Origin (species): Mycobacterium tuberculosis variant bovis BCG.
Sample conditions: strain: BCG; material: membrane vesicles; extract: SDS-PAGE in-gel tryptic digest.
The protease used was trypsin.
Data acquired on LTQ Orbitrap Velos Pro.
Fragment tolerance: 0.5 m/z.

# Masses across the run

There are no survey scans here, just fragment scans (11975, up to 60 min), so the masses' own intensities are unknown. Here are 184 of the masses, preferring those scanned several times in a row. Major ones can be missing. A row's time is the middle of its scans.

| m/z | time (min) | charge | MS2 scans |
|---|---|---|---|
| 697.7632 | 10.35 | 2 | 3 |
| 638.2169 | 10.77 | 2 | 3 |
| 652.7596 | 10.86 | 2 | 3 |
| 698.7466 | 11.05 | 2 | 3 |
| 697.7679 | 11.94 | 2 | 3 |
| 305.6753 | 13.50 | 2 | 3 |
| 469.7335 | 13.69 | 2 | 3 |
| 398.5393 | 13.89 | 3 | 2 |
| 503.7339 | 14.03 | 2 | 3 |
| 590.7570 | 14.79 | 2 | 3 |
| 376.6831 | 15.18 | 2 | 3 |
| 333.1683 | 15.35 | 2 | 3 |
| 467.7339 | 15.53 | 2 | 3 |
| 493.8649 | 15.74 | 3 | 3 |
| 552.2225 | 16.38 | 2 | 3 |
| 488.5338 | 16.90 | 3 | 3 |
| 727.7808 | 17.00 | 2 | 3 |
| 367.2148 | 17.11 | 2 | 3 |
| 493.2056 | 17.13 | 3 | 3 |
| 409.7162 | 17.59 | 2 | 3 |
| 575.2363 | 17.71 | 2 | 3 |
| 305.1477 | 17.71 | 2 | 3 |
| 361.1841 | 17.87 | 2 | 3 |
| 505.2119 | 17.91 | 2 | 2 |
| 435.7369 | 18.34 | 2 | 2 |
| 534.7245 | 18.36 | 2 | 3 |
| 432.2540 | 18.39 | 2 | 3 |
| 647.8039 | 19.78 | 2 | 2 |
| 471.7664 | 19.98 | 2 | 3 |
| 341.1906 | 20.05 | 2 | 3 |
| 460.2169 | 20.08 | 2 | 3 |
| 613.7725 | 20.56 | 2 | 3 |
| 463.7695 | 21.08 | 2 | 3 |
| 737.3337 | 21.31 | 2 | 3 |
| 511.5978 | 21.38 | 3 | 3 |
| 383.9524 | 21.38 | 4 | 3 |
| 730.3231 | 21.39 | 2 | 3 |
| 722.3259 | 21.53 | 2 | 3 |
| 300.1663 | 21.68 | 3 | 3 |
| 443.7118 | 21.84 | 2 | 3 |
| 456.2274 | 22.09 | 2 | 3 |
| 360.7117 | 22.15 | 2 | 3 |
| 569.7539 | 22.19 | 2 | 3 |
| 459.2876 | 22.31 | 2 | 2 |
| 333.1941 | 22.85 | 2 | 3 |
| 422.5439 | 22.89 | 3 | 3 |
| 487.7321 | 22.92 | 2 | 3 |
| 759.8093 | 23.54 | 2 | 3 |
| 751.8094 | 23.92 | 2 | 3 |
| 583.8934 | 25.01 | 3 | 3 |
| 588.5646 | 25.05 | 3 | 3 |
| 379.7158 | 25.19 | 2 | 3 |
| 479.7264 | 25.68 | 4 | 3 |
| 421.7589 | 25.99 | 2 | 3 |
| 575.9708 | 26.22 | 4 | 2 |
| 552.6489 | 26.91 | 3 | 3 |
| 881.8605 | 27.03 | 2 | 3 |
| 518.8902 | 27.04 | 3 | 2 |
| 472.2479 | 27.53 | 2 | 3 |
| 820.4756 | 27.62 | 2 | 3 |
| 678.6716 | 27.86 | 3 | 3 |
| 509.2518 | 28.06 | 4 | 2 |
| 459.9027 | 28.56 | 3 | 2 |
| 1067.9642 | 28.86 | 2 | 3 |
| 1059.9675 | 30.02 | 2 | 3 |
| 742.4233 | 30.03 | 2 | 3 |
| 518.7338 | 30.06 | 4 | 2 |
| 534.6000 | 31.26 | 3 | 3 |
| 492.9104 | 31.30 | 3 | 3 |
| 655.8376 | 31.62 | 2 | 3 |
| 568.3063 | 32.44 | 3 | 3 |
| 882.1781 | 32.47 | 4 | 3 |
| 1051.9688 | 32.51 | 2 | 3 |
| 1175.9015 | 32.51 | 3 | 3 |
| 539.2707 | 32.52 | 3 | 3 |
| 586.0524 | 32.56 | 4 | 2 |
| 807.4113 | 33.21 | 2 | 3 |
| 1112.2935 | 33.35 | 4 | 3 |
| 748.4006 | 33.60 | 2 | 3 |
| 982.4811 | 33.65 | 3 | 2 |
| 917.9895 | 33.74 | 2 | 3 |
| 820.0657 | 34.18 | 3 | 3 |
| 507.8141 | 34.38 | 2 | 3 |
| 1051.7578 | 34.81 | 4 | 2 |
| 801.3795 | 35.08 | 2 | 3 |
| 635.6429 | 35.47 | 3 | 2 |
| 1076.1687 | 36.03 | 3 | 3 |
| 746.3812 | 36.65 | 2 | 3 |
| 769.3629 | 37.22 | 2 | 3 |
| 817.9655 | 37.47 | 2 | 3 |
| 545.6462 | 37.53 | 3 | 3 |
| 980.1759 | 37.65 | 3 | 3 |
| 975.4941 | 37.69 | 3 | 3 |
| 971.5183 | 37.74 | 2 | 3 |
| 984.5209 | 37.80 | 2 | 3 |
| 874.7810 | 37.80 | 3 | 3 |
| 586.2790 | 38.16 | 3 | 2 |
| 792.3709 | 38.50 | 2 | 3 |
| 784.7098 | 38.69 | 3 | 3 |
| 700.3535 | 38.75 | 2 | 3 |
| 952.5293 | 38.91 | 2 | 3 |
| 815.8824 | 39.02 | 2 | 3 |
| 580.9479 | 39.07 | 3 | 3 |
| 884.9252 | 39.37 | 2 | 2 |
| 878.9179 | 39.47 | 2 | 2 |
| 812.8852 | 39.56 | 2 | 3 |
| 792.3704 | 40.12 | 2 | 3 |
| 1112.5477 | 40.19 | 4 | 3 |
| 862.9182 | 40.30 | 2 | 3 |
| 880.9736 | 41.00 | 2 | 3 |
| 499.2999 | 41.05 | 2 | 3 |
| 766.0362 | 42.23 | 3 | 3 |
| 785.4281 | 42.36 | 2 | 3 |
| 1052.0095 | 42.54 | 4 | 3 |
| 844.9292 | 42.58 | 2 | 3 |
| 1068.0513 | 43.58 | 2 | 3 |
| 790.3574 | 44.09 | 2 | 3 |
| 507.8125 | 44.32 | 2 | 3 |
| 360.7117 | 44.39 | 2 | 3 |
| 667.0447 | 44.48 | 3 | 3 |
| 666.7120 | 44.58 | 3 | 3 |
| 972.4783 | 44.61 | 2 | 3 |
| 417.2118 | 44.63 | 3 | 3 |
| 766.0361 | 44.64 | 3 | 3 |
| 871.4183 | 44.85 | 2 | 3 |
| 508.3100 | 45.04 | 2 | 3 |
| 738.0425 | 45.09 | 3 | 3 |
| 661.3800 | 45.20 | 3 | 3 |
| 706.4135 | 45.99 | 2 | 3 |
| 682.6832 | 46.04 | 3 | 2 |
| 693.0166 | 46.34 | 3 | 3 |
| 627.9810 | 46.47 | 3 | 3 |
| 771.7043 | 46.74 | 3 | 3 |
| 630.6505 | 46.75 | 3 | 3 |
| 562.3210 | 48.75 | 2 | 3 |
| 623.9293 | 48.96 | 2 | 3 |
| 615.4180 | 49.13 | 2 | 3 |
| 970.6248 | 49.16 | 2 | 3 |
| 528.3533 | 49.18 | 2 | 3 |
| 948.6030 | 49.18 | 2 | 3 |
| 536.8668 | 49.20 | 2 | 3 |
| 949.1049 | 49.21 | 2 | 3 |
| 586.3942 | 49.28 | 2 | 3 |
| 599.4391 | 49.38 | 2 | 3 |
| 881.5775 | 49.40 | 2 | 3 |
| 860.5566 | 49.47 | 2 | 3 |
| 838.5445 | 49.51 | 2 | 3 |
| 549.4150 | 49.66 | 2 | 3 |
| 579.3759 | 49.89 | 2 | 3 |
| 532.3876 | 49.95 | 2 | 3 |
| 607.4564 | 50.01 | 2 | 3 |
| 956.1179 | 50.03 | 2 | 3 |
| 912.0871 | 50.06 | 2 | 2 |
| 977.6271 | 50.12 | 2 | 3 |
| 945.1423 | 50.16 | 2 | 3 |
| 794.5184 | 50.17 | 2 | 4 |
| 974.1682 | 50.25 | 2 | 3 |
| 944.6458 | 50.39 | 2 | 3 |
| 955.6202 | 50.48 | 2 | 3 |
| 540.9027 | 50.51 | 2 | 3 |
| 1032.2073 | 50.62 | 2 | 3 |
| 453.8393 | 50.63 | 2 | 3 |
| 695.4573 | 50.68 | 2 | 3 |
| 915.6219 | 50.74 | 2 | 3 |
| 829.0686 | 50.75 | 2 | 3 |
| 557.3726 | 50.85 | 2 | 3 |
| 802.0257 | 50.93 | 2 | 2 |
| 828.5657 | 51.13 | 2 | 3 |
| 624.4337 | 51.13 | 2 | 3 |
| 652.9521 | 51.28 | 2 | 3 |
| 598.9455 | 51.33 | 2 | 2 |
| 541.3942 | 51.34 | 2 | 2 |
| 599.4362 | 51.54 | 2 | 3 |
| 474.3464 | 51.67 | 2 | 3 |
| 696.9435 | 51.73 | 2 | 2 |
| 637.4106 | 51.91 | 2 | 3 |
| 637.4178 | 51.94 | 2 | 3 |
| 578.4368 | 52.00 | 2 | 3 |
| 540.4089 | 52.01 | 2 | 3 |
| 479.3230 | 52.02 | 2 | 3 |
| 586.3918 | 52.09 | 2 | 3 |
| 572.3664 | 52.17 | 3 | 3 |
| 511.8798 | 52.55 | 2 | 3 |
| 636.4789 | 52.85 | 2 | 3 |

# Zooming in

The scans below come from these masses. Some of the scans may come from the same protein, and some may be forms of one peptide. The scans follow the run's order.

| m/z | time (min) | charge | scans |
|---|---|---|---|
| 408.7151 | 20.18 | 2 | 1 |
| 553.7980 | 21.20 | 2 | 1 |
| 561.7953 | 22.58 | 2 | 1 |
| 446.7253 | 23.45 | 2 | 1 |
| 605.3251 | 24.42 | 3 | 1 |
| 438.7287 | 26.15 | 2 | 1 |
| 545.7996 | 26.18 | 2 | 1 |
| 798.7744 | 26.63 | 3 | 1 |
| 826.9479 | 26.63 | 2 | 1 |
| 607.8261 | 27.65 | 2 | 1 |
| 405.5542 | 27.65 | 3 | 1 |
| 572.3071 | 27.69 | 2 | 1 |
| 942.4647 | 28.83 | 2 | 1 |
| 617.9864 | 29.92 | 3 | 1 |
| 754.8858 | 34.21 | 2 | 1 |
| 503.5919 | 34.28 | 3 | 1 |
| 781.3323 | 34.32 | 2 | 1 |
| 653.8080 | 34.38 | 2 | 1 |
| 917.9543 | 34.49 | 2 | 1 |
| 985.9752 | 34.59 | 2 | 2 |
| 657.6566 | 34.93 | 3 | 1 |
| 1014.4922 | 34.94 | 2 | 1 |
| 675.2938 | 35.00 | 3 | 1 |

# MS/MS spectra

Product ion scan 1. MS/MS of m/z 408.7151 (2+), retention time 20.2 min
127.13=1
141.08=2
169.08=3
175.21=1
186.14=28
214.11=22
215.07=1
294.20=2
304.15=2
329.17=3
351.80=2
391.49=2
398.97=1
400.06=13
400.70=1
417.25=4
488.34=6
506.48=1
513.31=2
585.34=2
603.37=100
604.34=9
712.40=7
Ions assigned: 304.15 [y2] | 417.25 [y3] | 488.34 [y4] | 603.37 [y5] | 351.80 [y6^2] | 214.11 [b2] | 329.17 [b3] | 513.31 [b5] | 585.34 [y5-H2O] | 186.14 [a2] | 604.34 [y5+i]
Interpretation: NVDAIER, probability 0.99

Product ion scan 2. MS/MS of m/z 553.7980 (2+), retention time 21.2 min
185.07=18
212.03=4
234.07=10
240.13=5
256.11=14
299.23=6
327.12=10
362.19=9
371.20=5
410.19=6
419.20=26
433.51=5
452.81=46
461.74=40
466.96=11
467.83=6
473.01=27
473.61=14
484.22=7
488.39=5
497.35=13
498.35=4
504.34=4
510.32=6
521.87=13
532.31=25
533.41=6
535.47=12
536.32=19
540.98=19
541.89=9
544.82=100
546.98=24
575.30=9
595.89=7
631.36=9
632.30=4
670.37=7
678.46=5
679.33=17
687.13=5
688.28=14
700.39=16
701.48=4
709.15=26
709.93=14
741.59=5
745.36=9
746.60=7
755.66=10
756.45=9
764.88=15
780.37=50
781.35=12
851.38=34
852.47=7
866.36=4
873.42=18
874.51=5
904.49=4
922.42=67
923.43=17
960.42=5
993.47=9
Ions assigned: 234.07 [y2] | 362.19 [y3] | 419.20 [y4] | 532.31 [y5] | 679.33 [y6] | 780.37 [y7] | 851.38 [y8] | 922.42 [y9] | 461.74 [y9^2] | 993.47 [y10] | 497.35 [y10^2] | 185.07 [b2] | 256.11 [b3] | 327.12 [b4] | 575.30 [b6] | 688.28 [b7] | 745.36 [b8] | 873.42 [b9] | 960.42 [b10] | 904.49 [y9-H2O] | 452.81 [y9-H2O^2] | 410.19 [b5-H2O] | 670.37 [b7-H2O] | 299.23 [a4] | 544.82 [parent-H2O^2] | 533.41 [y5+i] | 781.35 [y7+i] | 852.47 [y8+i] | 874.51 [b9+i] | 923.43 [y9+i]
Interpretation: IAAATM[+15.9949]LGQSK, probability 0.99

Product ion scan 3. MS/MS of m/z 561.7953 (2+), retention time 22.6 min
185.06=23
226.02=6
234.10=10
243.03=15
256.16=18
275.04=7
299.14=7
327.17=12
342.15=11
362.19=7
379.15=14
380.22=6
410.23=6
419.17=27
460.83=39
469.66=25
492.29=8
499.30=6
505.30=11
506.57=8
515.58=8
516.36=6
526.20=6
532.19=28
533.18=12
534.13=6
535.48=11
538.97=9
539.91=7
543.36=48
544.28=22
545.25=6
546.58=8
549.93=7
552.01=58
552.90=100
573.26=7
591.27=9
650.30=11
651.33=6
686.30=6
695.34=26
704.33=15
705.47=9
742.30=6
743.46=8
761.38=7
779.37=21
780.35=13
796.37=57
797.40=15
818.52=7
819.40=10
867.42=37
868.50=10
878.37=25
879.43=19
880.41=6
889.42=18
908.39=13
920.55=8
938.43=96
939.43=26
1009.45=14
Relative to scan 2, this peptide measures about 15.99 Da heavier. Shared peaks include scan 2's b2, b3, b4, y2, y3, y4 and y5. Moved by the same mass: scan 2's b6 to 591.27, b7 to 704.33, b8 to 761.38, b9 to 889.42, y6 to 695.34.
Ions assigned: 234.10 [y2] | 362.19 [y3] | 419.17 [y4] | 532.19 [y5] | 695.34 [y6] | 796.37 [y7] | 867.42 [y8] | 938.43 [y9] | 469.66 [y9^2] | 1009.45 [y10] | 505.30 [y10^2] | 185.06 [b2] | 256.16 [b3] | 327.17 [b4] | 591.27 [b6] | 704.33 [b7] | 761.38 [b8] | 889.42 [b9] | 779.37 [y7-NH3] | 460.83 [y9-H2O^2] | 410.23 [b5-H2O] | 573.26 [b6-H2O] | 686.30 [b7-H2O] | 743.46 [b8-H2O] | 299.14 [a4] | 552.90 [parent-H2O^2] | 533.18 [y5+i] | 780.35 [y7-NH3+i] | 797.40 [y7+i] | 868.50 [y8+i] | 939.43 [y9+i]
Interpretation: IAAATM[+31.9898]LGQSK, probability 0.90

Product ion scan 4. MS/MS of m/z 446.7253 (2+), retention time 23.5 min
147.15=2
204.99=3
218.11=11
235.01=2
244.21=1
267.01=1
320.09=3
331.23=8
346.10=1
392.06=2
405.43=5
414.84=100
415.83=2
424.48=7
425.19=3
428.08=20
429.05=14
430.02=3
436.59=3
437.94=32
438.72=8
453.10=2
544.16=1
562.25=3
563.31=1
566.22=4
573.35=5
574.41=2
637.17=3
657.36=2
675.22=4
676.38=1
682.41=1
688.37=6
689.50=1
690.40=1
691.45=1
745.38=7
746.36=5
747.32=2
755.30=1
Ions assigned: 147.15 [y1] | 218.11 [y2] | 331.23 [y3] | 573.35 [y5] | 688.37 [y6] | 745.38 [y7] | 204.99 [b2] | 320.09 [b3] | 562.25 [b5] | 675.22 [b6] | 746.36 [b7] | 437.94 [parent-H2O^2] | 563.31 [b5+i] | 574.41 [y5+i] | 676.38 [b6+i] | 689.50 [y6+i] | 747.32 [b7+i]
Interpretation: M[+15.9949]GDELLAK, probability 0.99

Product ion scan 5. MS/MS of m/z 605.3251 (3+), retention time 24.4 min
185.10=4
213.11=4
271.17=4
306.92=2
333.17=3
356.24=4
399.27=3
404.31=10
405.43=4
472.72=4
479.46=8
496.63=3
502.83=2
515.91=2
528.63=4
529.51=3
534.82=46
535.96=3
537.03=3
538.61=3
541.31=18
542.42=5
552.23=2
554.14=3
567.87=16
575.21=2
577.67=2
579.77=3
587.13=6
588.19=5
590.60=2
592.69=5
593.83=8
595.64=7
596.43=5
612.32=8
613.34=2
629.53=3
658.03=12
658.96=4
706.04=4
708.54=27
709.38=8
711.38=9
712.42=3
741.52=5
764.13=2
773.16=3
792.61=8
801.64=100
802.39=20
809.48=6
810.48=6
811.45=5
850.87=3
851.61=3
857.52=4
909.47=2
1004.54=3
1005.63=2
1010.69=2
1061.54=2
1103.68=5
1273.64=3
Ions assigned: 333.17 [y3] | 404.31 [y4] | 541.31 [y5] | 271.17 [y5^2] | 612.32 [y6] | 711.38 [y7] | 356.24 [y7^2] | 810.48 [y8] | 479.46 [y9^2] | 537.03 [y10^2] | 629.53 [y12^2] | 658.03 [y13^2] | 708.54 [y14^2] | 773.16 [y15^2] | 801.64 [y16^2] | 534.82 [y16^3] | 850.87 [y17^2] | 567.87 [y17^3] | 213.11 [b2] | 399.27 [b4] | 857.52 [b9] | 1004.54 [b10] | 1103.68 [b11] | 1273.64 [b13] | 706.04 [b14^2] | 741.52 [b15^2] | 185.10 [a2] | 405.43 [y4+i] | 542.42 [y5+i] | 613.34 [y6+i] | 712.42 [y7+i]
Interpretation: LVGETGGKDFVVAHASAR, probability 0.99

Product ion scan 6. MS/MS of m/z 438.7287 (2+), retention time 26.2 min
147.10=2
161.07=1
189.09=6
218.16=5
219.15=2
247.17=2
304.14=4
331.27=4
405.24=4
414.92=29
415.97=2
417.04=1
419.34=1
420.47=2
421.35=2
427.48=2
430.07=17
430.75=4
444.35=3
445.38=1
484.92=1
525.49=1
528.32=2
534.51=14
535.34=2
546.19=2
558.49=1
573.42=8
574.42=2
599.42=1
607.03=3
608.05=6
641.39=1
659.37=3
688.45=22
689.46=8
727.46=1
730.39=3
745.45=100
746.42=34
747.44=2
Against scan 4, this peptide measures about 15.99 Da lighter. Shared peaks include scan 4's y1, y2, y3, y5, y6 and y7. Shifted by that mass: that scan's b2 to 189.09, b3 to 304.14, b6 to 659.37, b7 to 730.39.
Ions assigned: 147.10 [y1] | 218.16 [y2] | 331.27 [y3] | 444.35 [y4] | 573.42 [y5] | 688.45 [y6] | 745.45 [y7] | 189.09 [b2] | 304.14 [b3] | 659.37 [b6] | 730.39 [b7] | 528.32 [b5-H2O] | 405.24 [a4] | 430.07 [parent-H2O^2] | 445.38 [y4+i] | 574.42 [y5+i] | 689.46 [y6+i] | 746.42 [y7+i]
Interpretation: MGDELLAK, probability 0.99

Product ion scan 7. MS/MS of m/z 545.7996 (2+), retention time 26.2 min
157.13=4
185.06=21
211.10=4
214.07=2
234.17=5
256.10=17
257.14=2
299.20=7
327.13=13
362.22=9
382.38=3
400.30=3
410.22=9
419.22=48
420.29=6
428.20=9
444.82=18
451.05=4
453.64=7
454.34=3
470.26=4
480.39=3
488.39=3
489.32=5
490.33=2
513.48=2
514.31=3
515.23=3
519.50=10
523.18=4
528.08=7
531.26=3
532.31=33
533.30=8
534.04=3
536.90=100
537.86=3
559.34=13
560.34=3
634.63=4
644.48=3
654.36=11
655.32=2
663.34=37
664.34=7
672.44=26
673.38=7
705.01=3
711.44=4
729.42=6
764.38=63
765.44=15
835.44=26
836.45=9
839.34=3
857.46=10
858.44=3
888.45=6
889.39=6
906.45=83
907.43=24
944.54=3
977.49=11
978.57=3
Compared with scan 2, this peptide measures about 16.00 Da lighter. Shared peaks include scan 2's b2, b3, b4, y2, y3, y4 and y5. Shifted by that mass: that scan's b6 to 559.34, b7 to 672.44, b8 to 729.42, b9 to 857.46, b10 to 944.54.
Ions assigned: 234.17 [y2] | 362.22 [y3] | 419.22 [y4] | 532.31 [y5] | 663.34 [y6] | 764.38 [y7] | 835.44 [y8] | 906.45 [y9] | 977.49 [y10] | 489.32 [y10^2] | 185.06 [b2] | 256.10 [b3] | 327.13 [b4] | 428.20 [b5] | 559.34 [b6] | 672.44 [b7] | 729.42 [b8] | 857.46 [b9] | 944.54 [b10] | 514.31 [y5-H2O] | 515.23 [y5-NH3] | 888.45 [y9-H2O] | 444.82 [y9-H2O^2] | 410.22 [b5-H2O] | 654.36 [b7-H2O] | 711.44 [b8-H2O] | 157.13 [a2] | 299.20 [a4] | 531.26 [a6] | 536.90 [parent-H2O^2] | 420.29 [y4+i] | 533.30 [y5+i] | 560.34 [b6+i] | 655.32 [b7-H2O+i] | 664.34 [y6+i] | 673.38 [b7+i] | 765.44 [y7+i] | 836.45 [y8+i] | 858.44 [b9+i] | 907.43 [y9+i] | 978.57 [y10+i]
Interpretation: IAAATMLGQSK, probability 0.99

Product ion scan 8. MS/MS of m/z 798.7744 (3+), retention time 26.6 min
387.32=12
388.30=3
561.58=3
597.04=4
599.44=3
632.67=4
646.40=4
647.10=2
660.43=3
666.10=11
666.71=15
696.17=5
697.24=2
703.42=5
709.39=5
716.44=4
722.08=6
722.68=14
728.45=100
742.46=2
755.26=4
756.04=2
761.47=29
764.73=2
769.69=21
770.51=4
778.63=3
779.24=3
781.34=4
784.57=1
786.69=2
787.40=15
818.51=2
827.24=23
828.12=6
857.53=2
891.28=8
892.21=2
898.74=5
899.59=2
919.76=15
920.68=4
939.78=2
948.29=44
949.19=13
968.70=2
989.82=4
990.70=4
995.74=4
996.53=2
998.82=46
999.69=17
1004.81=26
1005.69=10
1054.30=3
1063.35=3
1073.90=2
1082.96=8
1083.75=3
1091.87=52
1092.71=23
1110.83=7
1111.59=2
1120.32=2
Relative to scan 5, this peptide measures about 580.35 Da heavier. The peaks in common include scan 5's b9. Moved by the same mass, divided by the ion's charge: scan 5's y7^2 to 646.40 (y12^2 here), y9^2 to 769.69 (y14^2 here), y10^2 to 827.24 (y15^2 here), y12^2 to 919.76 (y17^2 here), y13^2 to 948.29 (y18^2 here).
Ions assigned: 387.32 [y3] | 599.44 [y5] | 597.04 [y11^2] | 646.40 [y12^2] | 769.69 [y14^2] | 827.24 [y15^2] | 919.76 [y17^2] | 948.29 [y18^2] | 998.82 [y19^2] | 666.10 [y19^3] | 1091.87 [y21^2] | 728.45 [y21^3] | 742.46 [b8] | 857.53 [b9] | 1004.81 [b20^2] | 1110.83 [b22^2] | 388.30 [y3+i]
Interpretation: LVGETGGKDFVVAHASARPDVLR, probability 0.99

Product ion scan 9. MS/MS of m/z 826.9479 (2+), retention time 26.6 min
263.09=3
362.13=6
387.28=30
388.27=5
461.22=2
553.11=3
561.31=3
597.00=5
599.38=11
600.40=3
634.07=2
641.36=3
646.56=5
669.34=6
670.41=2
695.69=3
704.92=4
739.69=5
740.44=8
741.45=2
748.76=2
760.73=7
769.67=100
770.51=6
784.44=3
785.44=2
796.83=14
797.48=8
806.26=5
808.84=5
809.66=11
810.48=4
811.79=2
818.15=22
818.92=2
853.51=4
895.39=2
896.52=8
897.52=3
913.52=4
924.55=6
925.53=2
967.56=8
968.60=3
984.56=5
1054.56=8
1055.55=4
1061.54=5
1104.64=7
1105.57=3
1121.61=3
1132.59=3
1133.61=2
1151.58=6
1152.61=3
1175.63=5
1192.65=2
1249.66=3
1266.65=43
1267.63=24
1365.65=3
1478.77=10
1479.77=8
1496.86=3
Compared with scan 8, the neutral mass is about 741.42 Da lighter. Shared peaks include scan 8's y3, y5, y11^2, y12^2 and y14^2.
Ions assigned: 387.28 [y3] | 599.38 [y5] | 913.52 [y8] | 984.56 [y9] | 1121.61 [y10] | 561.31 [y10^2] | 1192.65 [y11] | 597.00 [y11^2] | 646.56 [y12^2] | 769.67 [y14^2] | 263.09 [b2] | 362.13 [b3] | 461.22 [b4] | 669.34 [b6] | 740.44 [b7] | 1054.56 [b10] | 1151.58 [b11] | 1266.65 [b12] | 1365.65 [b13] | 1478.77 [b14] | 896.52 [y8-NH3] | 967.56 [y9-NH3] | 1104.64 [y10-NH3] | 1175.63 [y11-NH3] | 1249.66 [b12-NH3] | 641.36 [a6] | 818.15 [parent-H2O^2] | 388.27 [y3+i] | 600.40 [y5+i] | 670.41 [b6+i] | 741.45 [b7+i] | 897.52 [y8-NH3+i] | 968.60 [y9-NH3+i] | 1055.55 [b10+i] | 1105.57 [y10-NH3+i] | 1152.61 [b11+i] | 1267.63 [b12+i] | 1479.77 [b14+i]
Interpretation: DFVVAHASARPDVLR, probability 0.99

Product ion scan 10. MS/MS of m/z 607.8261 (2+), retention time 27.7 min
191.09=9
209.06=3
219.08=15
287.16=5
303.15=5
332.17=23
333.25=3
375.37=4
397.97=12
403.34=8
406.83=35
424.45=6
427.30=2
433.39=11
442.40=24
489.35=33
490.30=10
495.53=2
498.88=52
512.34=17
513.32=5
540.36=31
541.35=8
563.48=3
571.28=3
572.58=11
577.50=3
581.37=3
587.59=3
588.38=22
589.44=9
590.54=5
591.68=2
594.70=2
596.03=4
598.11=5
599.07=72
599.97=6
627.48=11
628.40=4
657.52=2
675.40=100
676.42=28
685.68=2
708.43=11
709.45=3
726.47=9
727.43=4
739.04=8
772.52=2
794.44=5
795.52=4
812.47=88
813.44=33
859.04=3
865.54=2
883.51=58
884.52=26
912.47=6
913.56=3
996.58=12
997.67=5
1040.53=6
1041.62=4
Ions assigned: 303.15 [y2] | 489.35 [y3] | 588.38 [y4] | 675.40 [y5] | 812.47 [y6] | 406.83 [y6^2] | 883.51 [y7] | 442.40 [y7^2] | 996.58 [y8] | 498.88 [y8^2] | 572.58 [y9^2] | 219.08 [b2] | 332.17 [b3] | 403.34 [b4] | 540.36 [b5] | 627.48 [b6] | 726.47 [b7] | 912.47 [b8] | 1040.53 [b9] | 571.28 [y4-NH3] | 794.44 [y6-H2O] | 397.97 [y6-H2O^2] | 865.54 [y7-H2O] | 433.39 [y7-H2O^2] | 708.43 [b7-H2O] | 191.09 [a2] | 375.37 [a4] | 599.07 [parent-H2O^2] | 490.30 [y3+i] | 541.35 [b5+i] | 589.44 [y4+i] | 628.40 [b6+i] | 676.42 [y5+i] | 709.45 [b7-H2O+i] | 727.43 [b7+i] | 813.44 [y6+i] | 884.52 [y7+i] | 913.56 [b8+i] | 997.67 [y8+i] | 1041.62 [b9+i]
Interpretation: AFIAHSVWQR, probability 0.99

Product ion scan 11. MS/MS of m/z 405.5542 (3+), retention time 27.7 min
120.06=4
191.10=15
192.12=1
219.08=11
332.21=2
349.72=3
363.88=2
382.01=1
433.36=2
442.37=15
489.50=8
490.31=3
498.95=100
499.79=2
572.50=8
The same neutral mass as scan 10, in a different charge state and at about the same time. Shared peaks include that scan's b2, b3, y3, y7^2, y8^2 and y9^2.
Ions assigned: 489.50 [y3] | 442.37 [y7^2] | 498.95 [y8^2] | 572.50 [y9^2] | 219.08 [b2] | 332.21 [b3] | 191.10 [a2] | 120.06 [Imm-F] | 490.31 [y3+i]
Interpretation: AFIAHSVWQR, probability 0.90

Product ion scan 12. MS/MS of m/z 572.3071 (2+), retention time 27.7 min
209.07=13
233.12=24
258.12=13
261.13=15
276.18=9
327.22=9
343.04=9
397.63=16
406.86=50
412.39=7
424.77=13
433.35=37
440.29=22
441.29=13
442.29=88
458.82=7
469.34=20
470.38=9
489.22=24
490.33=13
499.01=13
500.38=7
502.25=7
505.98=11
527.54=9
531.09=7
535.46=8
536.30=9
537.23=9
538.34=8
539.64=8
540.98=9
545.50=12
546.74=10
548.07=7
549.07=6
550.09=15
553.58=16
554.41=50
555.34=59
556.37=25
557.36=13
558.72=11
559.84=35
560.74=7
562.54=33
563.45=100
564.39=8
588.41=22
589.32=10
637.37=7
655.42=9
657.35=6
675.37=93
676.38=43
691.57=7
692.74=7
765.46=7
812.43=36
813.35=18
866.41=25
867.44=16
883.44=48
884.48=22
Relative to scan 10, the neutral mass is about 71.04 Da lighter. The peaks in common include that scan's y3, y4, y5, y6, y6^2, y7, y7^2 and y8^2. Moved by the same mass: that scan's b3 to 261.13 (b2 here), b5 to 469.34 (b4 here), b7 to 655.42 (b6 here).
Ions assigned: 489.22 [y3] | 588.41 [y4] | 675.37 [y5] | 812.43 [y6] | 406.86 [y6^2] | 883.44 [y7] | 442.29 [y7^2] | 499.01 [y8^2] | 261.13 [b2] | 469.34 [b4] | 655.42 [b6] | 657.35 [y5-H2O] | 866.41 [y7-NH3] | 637.37 [b6-H2O] | 233.12 [a2] | 563.45 [parent-H2O^2] | 589.32 [y4+i] | 676.38 [y5+i] | 813.35 [y6+i] | 867.44 [y7-NH3+i] | 884.48 [y7+i]
Interpretation: FIAHSVWQR, probability 0.99

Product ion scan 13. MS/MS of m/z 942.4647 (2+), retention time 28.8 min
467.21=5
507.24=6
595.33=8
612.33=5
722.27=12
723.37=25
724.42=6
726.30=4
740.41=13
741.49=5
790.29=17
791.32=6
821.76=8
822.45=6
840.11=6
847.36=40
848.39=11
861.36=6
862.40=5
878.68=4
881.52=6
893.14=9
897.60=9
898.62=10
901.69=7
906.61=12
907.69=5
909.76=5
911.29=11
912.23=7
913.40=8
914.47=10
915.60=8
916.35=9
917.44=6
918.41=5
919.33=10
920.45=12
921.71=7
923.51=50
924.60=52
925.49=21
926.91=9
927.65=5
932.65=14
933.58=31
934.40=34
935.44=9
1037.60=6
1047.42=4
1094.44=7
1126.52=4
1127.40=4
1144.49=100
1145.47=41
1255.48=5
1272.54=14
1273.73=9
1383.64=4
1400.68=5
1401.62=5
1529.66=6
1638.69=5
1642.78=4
Ions assigned: 507.24 [y3] | 790.29 [y6] | 847.36 [y7] | 934.40 [y8] | 1047.42 [y9] | 1144.49 [y10] | 1272.54 [y11] | 1400.68 [y12] | 1529.66 [y13] | 1642.78 [y14] | 821.76 [y14^2] | 612.33 [b5] | 740.41 [b6] | 1037.60 [b9] | 1094.44 [b10] | 916.35 [y8-H2O] | 1126.52 [y10-H2O] | 1127.40 [y10-NH3] | 1255.48 [y11-NH3] | 1383.64 [y12-NH3] | 467.21 [b4-NH3] | 595.33 [b5-NH3] | 722.27 [b6-H2O] | 723.37 [b6-NH3] | 933.58 [parent-H2O^2] | 724.42 [b6-NH3+i] | 741.49 [b6+i] | 791.32 [y6+i] | 848.39 [y7+i] | 935.44 [y8+i] | 1145.47 [y10+i] | 1273.73 [y11+i] | 1401.62 [y12+i]
Interpretation: QILEQQPISGPGEW[+31.9898]NR, probability 0.85

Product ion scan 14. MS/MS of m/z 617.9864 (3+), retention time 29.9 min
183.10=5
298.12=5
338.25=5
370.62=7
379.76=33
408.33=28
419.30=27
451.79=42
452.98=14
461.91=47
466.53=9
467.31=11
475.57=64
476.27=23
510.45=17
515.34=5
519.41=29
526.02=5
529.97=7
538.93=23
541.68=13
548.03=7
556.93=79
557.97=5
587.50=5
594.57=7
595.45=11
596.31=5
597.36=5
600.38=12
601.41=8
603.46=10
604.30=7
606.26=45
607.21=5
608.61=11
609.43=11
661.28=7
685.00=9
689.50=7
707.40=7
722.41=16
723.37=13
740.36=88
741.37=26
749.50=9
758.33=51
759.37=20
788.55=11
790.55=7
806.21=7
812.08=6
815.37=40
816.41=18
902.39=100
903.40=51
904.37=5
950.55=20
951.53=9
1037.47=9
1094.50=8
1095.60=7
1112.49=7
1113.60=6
Against scan 13, the neutral mass is about 31.98 Da lighter. Recurring here: scan 13's b6 and b9. Shifted by that mass: that scan's y6 to 758.33, y7 to 815.37, y8 to 902.39, y10 to 1112.49.
Ions assigned: 661.28 [y5] | 758.33 [y6] | 379.76 [y6^2] | 815.37 [y7] | 408.33 [y7^2] | 902.39 [y8] | 451.79 [y8^2] | 1112.49 [y10] | 556.93 [y10^2] | 685.00 [y12^2] | 749.50 [y13^2] | 740.36 [b6] | 419.30 [b7^2] | 950.55 [b8] | 475.57 [b8^2] | 1037.47 [b9] | 519.41 [b9^2] | 689.50 [b13^2] | 338.25 [b3-NH3] | 722.41 [b6-H2O] | 510.45 [b9-H2O^2] | 538.93 [b10-H2O^2] | 587.50 [b11-H2O^2] | 741.37 [b6+i] | 759.37 [y6+i] | 816.41 [y7+i] | 903.40 [y8+i] | 951.53 [b8+i] | 1113.60 [y10+i]
Interpretation: QILEQQPISGPGEWNR, probability 0.99

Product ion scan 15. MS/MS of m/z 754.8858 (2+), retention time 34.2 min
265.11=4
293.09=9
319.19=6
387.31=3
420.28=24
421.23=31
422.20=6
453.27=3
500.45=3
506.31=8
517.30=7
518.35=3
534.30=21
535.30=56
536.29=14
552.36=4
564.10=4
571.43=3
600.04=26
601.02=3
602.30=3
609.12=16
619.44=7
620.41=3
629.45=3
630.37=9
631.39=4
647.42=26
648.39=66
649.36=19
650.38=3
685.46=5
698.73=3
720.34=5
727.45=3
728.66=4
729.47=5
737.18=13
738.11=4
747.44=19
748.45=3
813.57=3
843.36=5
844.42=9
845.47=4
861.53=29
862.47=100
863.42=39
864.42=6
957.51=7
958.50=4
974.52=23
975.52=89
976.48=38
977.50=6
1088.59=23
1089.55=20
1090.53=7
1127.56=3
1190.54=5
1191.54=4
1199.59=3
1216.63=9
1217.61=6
Ions assigned: 319.19 [y3] | 420.28 [y4] | 535.30 [y5] | 648.39 [y6] | 747.44 [y7] | 862.47 [y8] | 975.52 [y9] | 1088.59 [y10] | 1216.63 [y11] | 609.12 [y11^2] | 293.09 [b2] | 421.23 [b3] | 534.30 [b4] | 647.42 [b5] | 861.53 [b7] | 974.52 [b8] | 1190.54 [b10] | 729.47 [y7-H2O] | 1199.59 [y11-NH3] | 600.04 [y11-H2O^2] | 629.45 [b5-H2O] | 265.11 [a2] | 506.31 [a4] | 619.44 [a5] | 630.37 [b5-NH3 or y6-H2O] | 844.42 [b7-NH3 or y8-H2O] | 422.20 [b3+i] | 536.29 [y5+i] | 649.36 [y6+i] | 748.45 [y7+i] | 863.42 [y8+i] | 976.48 [y9+i] | 1191.54 [b10+i] | 1217.61 [y11+i]
Interpretation: YEQILDVIDTGSR, probability 0.99

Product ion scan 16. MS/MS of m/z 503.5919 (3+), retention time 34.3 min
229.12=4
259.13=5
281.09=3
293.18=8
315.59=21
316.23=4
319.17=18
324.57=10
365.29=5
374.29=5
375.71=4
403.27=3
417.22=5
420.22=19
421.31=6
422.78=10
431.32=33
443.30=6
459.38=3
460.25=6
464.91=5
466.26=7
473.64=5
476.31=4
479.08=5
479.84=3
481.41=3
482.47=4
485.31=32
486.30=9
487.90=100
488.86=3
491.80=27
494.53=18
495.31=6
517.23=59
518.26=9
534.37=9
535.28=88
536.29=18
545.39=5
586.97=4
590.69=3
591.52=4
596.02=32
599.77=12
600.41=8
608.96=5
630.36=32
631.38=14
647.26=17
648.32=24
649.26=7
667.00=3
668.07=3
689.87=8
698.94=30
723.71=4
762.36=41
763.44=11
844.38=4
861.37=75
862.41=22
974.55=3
The same neutral mass as scan 15, at another charge and at about the same time. The peaks in common include that scan's b5, b7, b8, y3, y4, y5, y6 and y11^2.
Ions assigned: 319.17 [y3] | 420.22 [y4] | 535.28 [y5] | 648.32 [y6] | 324.57 [y6^2] | 374.29 [y7^2] | 608.96 [y11^2] | 293.18 [b2] | 534.37 [b4] | 647.26 [b5] | 762.36 [b6] | 861.37 [b7] | 431.32 [b7^2] | 974.55 [b8] | 487.90 [b8^2] | 596.02 [b10^2] | 599.77 [y11-H2O^2] | 517.23 [b4-NH3 or y5-H2O] | 536.29 [y5+i] | 649.26 [y6+i] | 763.44 [b6+i]
Interpretation: YEQILDVIDTGSR, probability 0.99

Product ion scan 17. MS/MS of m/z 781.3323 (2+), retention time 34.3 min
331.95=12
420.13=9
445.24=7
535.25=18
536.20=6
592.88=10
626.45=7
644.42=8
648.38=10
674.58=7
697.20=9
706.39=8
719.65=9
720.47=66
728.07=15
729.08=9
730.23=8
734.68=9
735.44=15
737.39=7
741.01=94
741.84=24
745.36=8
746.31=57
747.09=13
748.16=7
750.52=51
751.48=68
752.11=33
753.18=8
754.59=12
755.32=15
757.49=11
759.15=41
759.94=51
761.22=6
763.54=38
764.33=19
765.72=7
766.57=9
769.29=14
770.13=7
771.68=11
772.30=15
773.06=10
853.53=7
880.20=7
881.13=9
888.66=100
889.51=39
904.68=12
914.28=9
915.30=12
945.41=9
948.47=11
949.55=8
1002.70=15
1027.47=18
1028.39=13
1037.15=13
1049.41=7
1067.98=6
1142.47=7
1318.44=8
Ions assigned: 420.13 [y4] | 535.25 [y5] | 648.38 [y6] | 915.30 [y8] | 1028.39 [y9] | 914.28 [b7] | 1027.47 [b8] | 1142.47 [b9] | 772.30 [parent-H2O^2] | 536.20 [y5+i]
Interpretation: YEQILDVIDTGSR and an iron(III) ion in place of three protons (+52.911 Da), position not fixed by the fragments, probability 0.40

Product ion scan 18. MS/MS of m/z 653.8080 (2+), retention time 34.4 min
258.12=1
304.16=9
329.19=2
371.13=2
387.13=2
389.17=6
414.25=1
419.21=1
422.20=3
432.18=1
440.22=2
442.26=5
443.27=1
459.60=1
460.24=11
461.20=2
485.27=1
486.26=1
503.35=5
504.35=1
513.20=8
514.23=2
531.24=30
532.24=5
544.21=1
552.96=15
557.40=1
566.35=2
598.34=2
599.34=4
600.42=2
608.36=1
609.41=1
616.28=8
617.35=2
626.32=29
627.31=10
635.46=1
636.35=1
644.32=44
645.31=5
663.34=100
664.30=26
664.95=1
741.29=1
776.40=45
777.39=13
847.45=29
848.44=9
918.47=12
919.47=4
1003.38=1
Ions assigned: 304.16 [y2] | 419.21 [y3] | 663.34 [y5] | 776.40 [y6] | 847.45 [y7] | 918.47 [y8] | 552.96 [y9^2] | 389.17 [b3] | 460.24 [b4] | 531.24 [b5] | 644.32 [b6] | 442.26 [b4-H2O] | 513.20 [b5-H2O] | 626.32 [b6-H2O] | 616.28 [a6] | 443.27 [b4-H2O+i] | 461.20 [b4+i] | 532.24 [b5+i] | 627.31 [b6-H2O+i] | 664.30 [y5+i] | 777.39 [y6+i] | 848.44 [y7+i] | 919.47 [y8+i]
Interpretation: SDWAALPFDER, probability 0.99

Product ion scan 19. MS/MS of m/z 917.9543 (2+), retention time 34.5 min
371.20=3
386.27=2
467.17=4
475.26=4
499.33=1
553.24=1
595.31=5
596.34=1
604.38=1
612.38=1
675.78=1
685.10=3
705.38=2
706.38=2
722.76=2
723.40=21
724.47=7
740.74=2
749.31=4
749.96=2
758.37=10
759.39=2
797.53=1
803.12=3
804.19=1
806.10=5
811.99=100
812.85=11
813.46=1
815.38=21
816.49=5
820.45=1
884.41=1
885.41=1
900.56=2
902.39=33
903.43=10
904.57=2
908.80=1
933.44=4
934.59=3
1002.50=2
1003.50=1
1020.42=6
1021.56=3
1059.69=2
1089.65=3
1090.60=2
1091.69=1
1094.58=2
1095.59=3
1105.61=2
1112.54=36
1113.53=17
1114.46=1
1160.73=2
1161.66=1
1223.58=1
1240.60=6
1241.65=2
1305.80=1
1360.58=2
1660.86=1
Relative to scan 14, the neutral mass is about 17.04 Da lighter. The peaks in common include that scan's y6, y7, y8, y10, y12^2 and y13^2. Shifted by that mass: that scan's b6 to 723.40, b8 to 933.44, b9 to 1020.42.
Ions assigned: 475.26 [y3] | 758.37 [y6] | 815.38 [y7] | 902.39 [y8] | 1112.54 [y10] | 1240.60 [y11] | 685.10 [y12^2] | 749.31 [y13^2] | 806.10 [y14^2] | 467.17 [b4] | 595.31 [b5] | 723.40 [b6] | 933.44 [b8] | 1020.42 [b9] | 1095.59 [y10-NH3] | 706.38 [b6-NH3] | 596.34 [b5+i] | 724.47 [b6+i] | 759.39 [y6+i] | 816.49 [y7+i] | 903.43 [y8+i] | 934.59 [b8+i] | 1021.56 [b9+i] | 1113.53 [y10+i] | 1241.65 [y11+i]
Interpretation: [-17.0265]-QILEQQPISGPGEWNR, probability 0.99

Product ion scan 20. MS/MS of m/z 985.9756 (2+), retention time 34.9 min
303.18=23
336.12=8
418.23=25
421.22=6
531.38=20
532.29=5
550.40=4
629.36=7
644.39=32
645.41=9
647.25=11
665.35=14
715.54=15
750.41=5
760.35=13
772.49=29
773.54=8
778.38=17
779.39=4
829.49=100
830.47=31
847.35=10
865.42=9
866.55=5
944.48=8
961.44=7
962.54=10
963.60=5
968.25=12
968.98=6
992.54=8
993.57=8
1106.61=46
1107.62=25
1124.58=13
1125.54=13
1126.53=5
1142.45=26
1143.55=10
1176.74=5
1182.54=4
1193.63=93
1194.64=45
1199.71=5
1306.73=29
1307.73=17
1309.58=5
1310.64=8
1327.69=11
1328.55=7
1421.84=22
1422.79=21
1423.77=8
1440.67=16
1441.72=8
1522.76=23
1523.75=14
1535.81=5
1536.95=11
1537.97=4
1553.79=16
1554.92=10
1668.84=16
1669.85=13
Ions assigned: 303.18 [y2] | 418.23 [y3] | 531.38 [y4] | 644.39 [y5] | 715.54 [y6] | 772.49 [y7] | 829.49 [y8] | 992.54 [y9] | 1106.61 [y10] | 1193.63 [y11] | 1306.73 [y12] | 1421.84 [y13] | 1522.76 [y14] | 336.12 [b3] | 550.40 [b5] | 665.35 [b6] | 778.38 [b7] | 865.42 [b8] | 1142.45 [b10] | 1199.71 [b11] | 1327.69 [b13] | 1440.67 [b14] | 1553.79 [b15] | 1668.84 [b16] | 1176.74 [y11-NH3] | 647.25 [b6-H2O] | 760.35 [b7-H2O] | 847.35 [b8-H2O] | 961.44 [b9-H2O] | 962.54 [b9-NH3] | 1124.58 [b10-H2O] | 1125.54 [b10-NH3] | 1182.54 [b11-NH3] | 1309.58 [b13-H2O] | 1310.64 [b13-NH3] | 1535.81 [b15-H2O] | 421.22 [a4] | 750.41 [a7] | 645.41 [y5+i] | 773.54 [y7+i] | 779.39 [b7+i] | 830.47 [y8+i] | 866.55 [b8+i] | 963.60 [b9-NH3+i] | 1107.62 [y10+i] | 1126.53 [b10-NH3+i] | 1143.55 [b10+i] | 1194.64 [y11+i] | 1307.73 [y12+i] | 1328.55 [b13+i] | 1422.79 [y13+i] | 1441.72 [b14+i] | 1523.75 [y14+i] | 1554.92 [b15+i] | 1669.85 [b16+i]
Interpretation: YGDITDLSNYGGALIDQR, probability 0.99

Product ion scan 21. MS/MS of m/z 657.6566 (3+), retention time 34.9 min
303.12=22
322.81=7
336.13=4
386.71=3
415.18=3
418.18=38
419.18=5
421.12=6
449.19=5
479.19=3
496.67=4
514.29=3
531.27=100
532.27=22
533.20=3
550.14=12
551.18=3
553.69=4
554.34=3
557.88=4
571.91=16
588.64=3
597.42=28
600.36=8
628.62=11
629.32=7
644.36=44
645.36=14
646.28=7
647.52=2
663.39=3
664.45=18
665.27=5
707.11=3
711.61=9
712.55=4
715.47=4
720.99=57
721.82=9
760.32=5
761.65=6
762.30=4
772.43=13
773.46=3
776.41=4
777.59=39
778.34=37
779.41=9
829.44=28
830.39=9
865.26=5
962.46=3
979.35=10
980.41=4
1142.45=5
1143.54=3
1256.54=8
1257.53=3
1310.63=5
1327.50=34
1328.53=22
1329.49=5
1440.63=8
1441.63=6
Same neutral mass as scan 20, at another charge and at about the same time. The peaks in common include scan 20's b14, y2, y3, y4, y5, y6, y7 and y8.
Ions assigned: 303.12 [y2] | 418.18 [y3] | 531.27 [y4] | 644.36 [y5] | 322.81 [y5^2] | 715.47 [y6] | 772.43 [y7] | 386.71 [y7^2] | 829.44 [y8] | 415.18 [y8^2] | 496.67 [y9^2] | 553.69 [y10^2] | 597.42 [y11^2] | 711.61 [y13^2] | 336.13 [b3] | 449.19 [b4] | 550.14 [b5] | 665.27 [b6] | 778.34 [b7] | 865.26 [b8] | 979.35 [b9] | 1142.45 [b10] | 571.91 [b10^2] | 600.36 [b11^2] | 1256.54 [b12] | 628.62 [b12^2] | 1327.50 [b13] | 664.45 [b13^2] | 1440.63 [b14] | 720.99 [b14^2] | 777.59 [b15^2] | 514.29 [y4-NH3] | 760.32 [b7-H2O] | 419.18 [y3+i] | 532.27 [y4+i] | 551.18 [b5+i] | 645.36 [y5+i] | 773.46 [y7+i] | 779.41 [b7+i] | 830.39 [y8+i] | 980.41 [b9+i] | 1143.54 [b10+i] | 1257.53 [b12+i] | 1328.53 [b13+i] | 1441.63 [b14+i]
Interpretation: YGDITDLSNYGGALIDQR, probability 0.99

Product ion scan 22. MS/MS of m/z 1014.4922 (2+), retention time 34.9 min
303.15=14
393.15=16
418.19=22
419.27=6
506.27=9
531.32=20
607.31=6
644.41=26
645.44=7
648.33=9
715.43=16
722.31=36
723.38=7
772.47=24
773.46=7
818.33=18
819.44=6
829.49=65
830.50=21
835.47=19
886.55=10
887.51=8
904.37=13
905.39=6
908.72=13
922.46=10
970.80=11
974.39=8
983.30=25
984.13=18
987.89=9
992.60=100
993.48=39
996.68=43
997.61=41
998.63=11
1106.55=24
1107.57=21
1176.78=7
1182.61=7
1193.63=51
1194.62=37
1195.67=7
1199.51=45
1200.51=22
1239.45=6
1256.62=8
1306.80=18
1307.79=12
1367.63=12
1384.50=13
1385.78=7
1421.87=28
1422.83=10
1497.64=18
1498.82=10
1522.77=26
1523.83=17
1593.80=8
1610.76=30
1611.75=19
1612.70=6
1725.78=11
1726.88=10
Against scan 21, this peptide measures about 57.02 Da heavier. The peaks in common include scan 21's y2, y3, y4, y5, y6, y7 and y8. Moved by the same mass: that scan's b3 to 393.15, b4 to 506.27, b5 to 607.31, b6 to 722.31, b7 to 835.47.
Ions assigned: 303.15 [y2] | 418.19 [y3] | 531.32 [y4] | 644.41 [y5] | 715.43 [y6] | 772.47 [y7] | 829.49 [y8] | 992.60 [y9] | 1106.55 [y10] | 1193.63 [y11] | 1306.80 [y12] | 1421.87 [y13] | 1522.77 [y14] | 393.15 [b3] | 506.27 [b4] | 607.31 [b5] | 722.31 [b6] | 835.47 [b7] | 922.46 [b8] | 1199.51 [b10] | 1256.62 [b11] | 1384.50 [b13] | 1497.64 [b14] | 1610.76 [b15] | 1725.78 [b16] | 974.39 [y9-H2O] | 1182.61 [b10-NH3] | 1239.45 [b11-NH3] | 1367.63 [b13-NH3] | 1593.80 [b15-NH3] | 904.37 [b8-H2O or y17^2] | 419.27 [y3+i] | 645.44 [y5+i] | 723.38 [b6+i] | 773.46 [y7+i] | 830.50 [y8+i] | 993.48 [y9+i] | 1107.57 [y10+i] | 1194.62 [y11+i] | 1200.51 [b10+i] | 1307.79 [y12+i] | 1422.83 [y13+i] | 1498.82 [b14+i] | 1523.83 [y14+i] | 1611.75 [b15+i] | 1726.88 [b16+i]
Interpretation: [+57.0215]-YGDITDLSNYGGALIDQR, probability 0.65

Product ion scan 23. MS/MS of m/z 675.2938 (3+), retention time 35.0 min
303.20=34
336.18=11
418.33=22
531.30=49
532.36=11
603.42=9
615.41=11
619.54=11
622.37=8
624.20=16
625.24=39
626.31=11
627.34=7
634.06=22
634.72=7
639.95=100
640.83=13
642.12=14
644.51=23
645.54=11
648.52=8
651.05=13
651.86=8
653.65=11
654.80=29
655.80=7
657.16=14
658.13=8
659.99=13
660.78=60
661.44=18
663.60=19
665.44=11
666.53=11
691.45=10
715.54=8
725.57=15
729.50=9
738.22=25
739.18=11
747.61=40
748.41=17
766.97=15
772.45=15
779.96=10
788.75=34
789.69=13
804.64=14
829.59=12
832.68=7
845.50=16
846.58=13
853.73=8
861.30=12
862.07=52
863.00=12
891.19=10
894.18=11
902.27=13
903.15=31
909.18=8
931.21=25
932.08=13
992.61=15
Against scan 21, the neutral mass is about 52.91 Da heavier. The peaks in common include that scan's b3, y2, y3, y4, y5, y6, y7 and y8. Shifted by that mass, divided by the ion's charge: that scan's b14^2 to 747.61.
Ions assigned: 303.20 [y2] | 418.33 [y3] | 531.30 [y4] | 644.51 [y5] | 715.54 [y6] | 772.45 [y7] | 829.59 [y8] | 992.61 [y9] | 788.75 [y14^2] | 931.21 [y17^2] | 336.18 [b3] | 747.61 [b14^2] | 861.30 [b16^2] | 532.36 [y4+i] | 645.54 [y5+i]
Interpretation: YGDITDLSNYGGALIDQR with an iron(III) ion in place of three protons (+52.911 Da); the site is not settled, probability 0.90

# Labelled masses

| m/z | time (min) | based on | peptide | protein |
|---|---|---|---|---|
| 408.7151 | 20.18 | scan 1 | NVDAIER | rocA |
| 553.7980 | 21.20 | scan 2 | IAAATM[+15.9949]LGQSK | rocA |
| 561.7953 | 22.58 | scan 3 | IAAATM[+31.9898]LGQSK | rocA |
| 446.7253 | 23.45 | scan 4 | M[+15.9949]GDELLAK | rocA |
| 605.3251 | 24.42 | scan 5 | LVGETGGKDFVVAHASAR | rocA |
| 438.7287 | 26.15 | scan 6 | MGDELLAK | rocA |
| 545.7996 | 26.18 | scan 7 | IAAATMLGQSK | rocA |
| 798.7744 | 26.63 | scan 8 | LVGETGGKDFVVAHASARPDVLR | rocA |
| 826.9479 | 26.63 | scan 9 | DFVVAHASARPDVLR | rocA |
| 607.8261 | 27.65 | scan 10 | AFIAHSVWQR | rocA |
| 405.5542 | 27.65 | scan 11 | AFIAHSVWQR | rocA |
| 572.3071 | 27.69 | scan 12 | FIAHSVWQR | rocA |
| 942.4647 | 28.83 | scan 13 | QILEQQPISGPGEW[+31.9898]NR | rocA |
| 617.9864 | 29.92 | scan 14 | QILEQQPISGPGEWNR | rocA |
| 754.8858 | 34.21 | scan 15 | YEQILDVIDTGSR | rocA |
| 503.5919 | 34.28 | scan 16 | YEQILDVIDTGSR | rocA |
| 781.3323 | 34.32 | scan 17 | YEQILDVIDTGSR and an iron(III) ion in place of three protons (+52.911 Da), position not fixed by the fragments (only a guess) | rocA, if the peptide is right |
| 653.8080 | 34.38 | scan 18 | SDWAALPFDER | rocA |
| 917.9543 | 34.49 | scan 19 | [-17.0265]-QILEQQPISGPGEWNR | rocA |
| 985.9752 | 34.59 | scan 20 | YGDITDLSNYGGALIDQR | rocA |
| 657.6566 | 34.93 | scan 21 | YGDITDLSNYGGALIDQR | rocA |
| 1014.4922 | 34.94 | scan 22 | [+57.0215]-YGDITDLSNYGGALIDQR (uncertain) | rocA, if the peptide is right |
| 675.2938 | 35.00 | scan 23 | YGDITDLSNYGGALIDQR, carrying an iron(III) ion in place of three protons (+52.911 Da) at an undetermined site | rocA |

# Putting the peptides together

- Scans 1, 2, 3, 4, 5, 6, 7, 8, 9, 10, 11, 12, 13, 14, 15, 16, 18, 19, 20, 21 and 23: 12 peptides of L-glutamate gamma-semialdehyde dehydrogenase (rocA, O50443). These scans cover residues 93-103, 122-132, 158-173, 290-312, 333-350, 356-373, 378-384 and 441-453 of its 543 residues. Scans 17 and 22 may belong here too.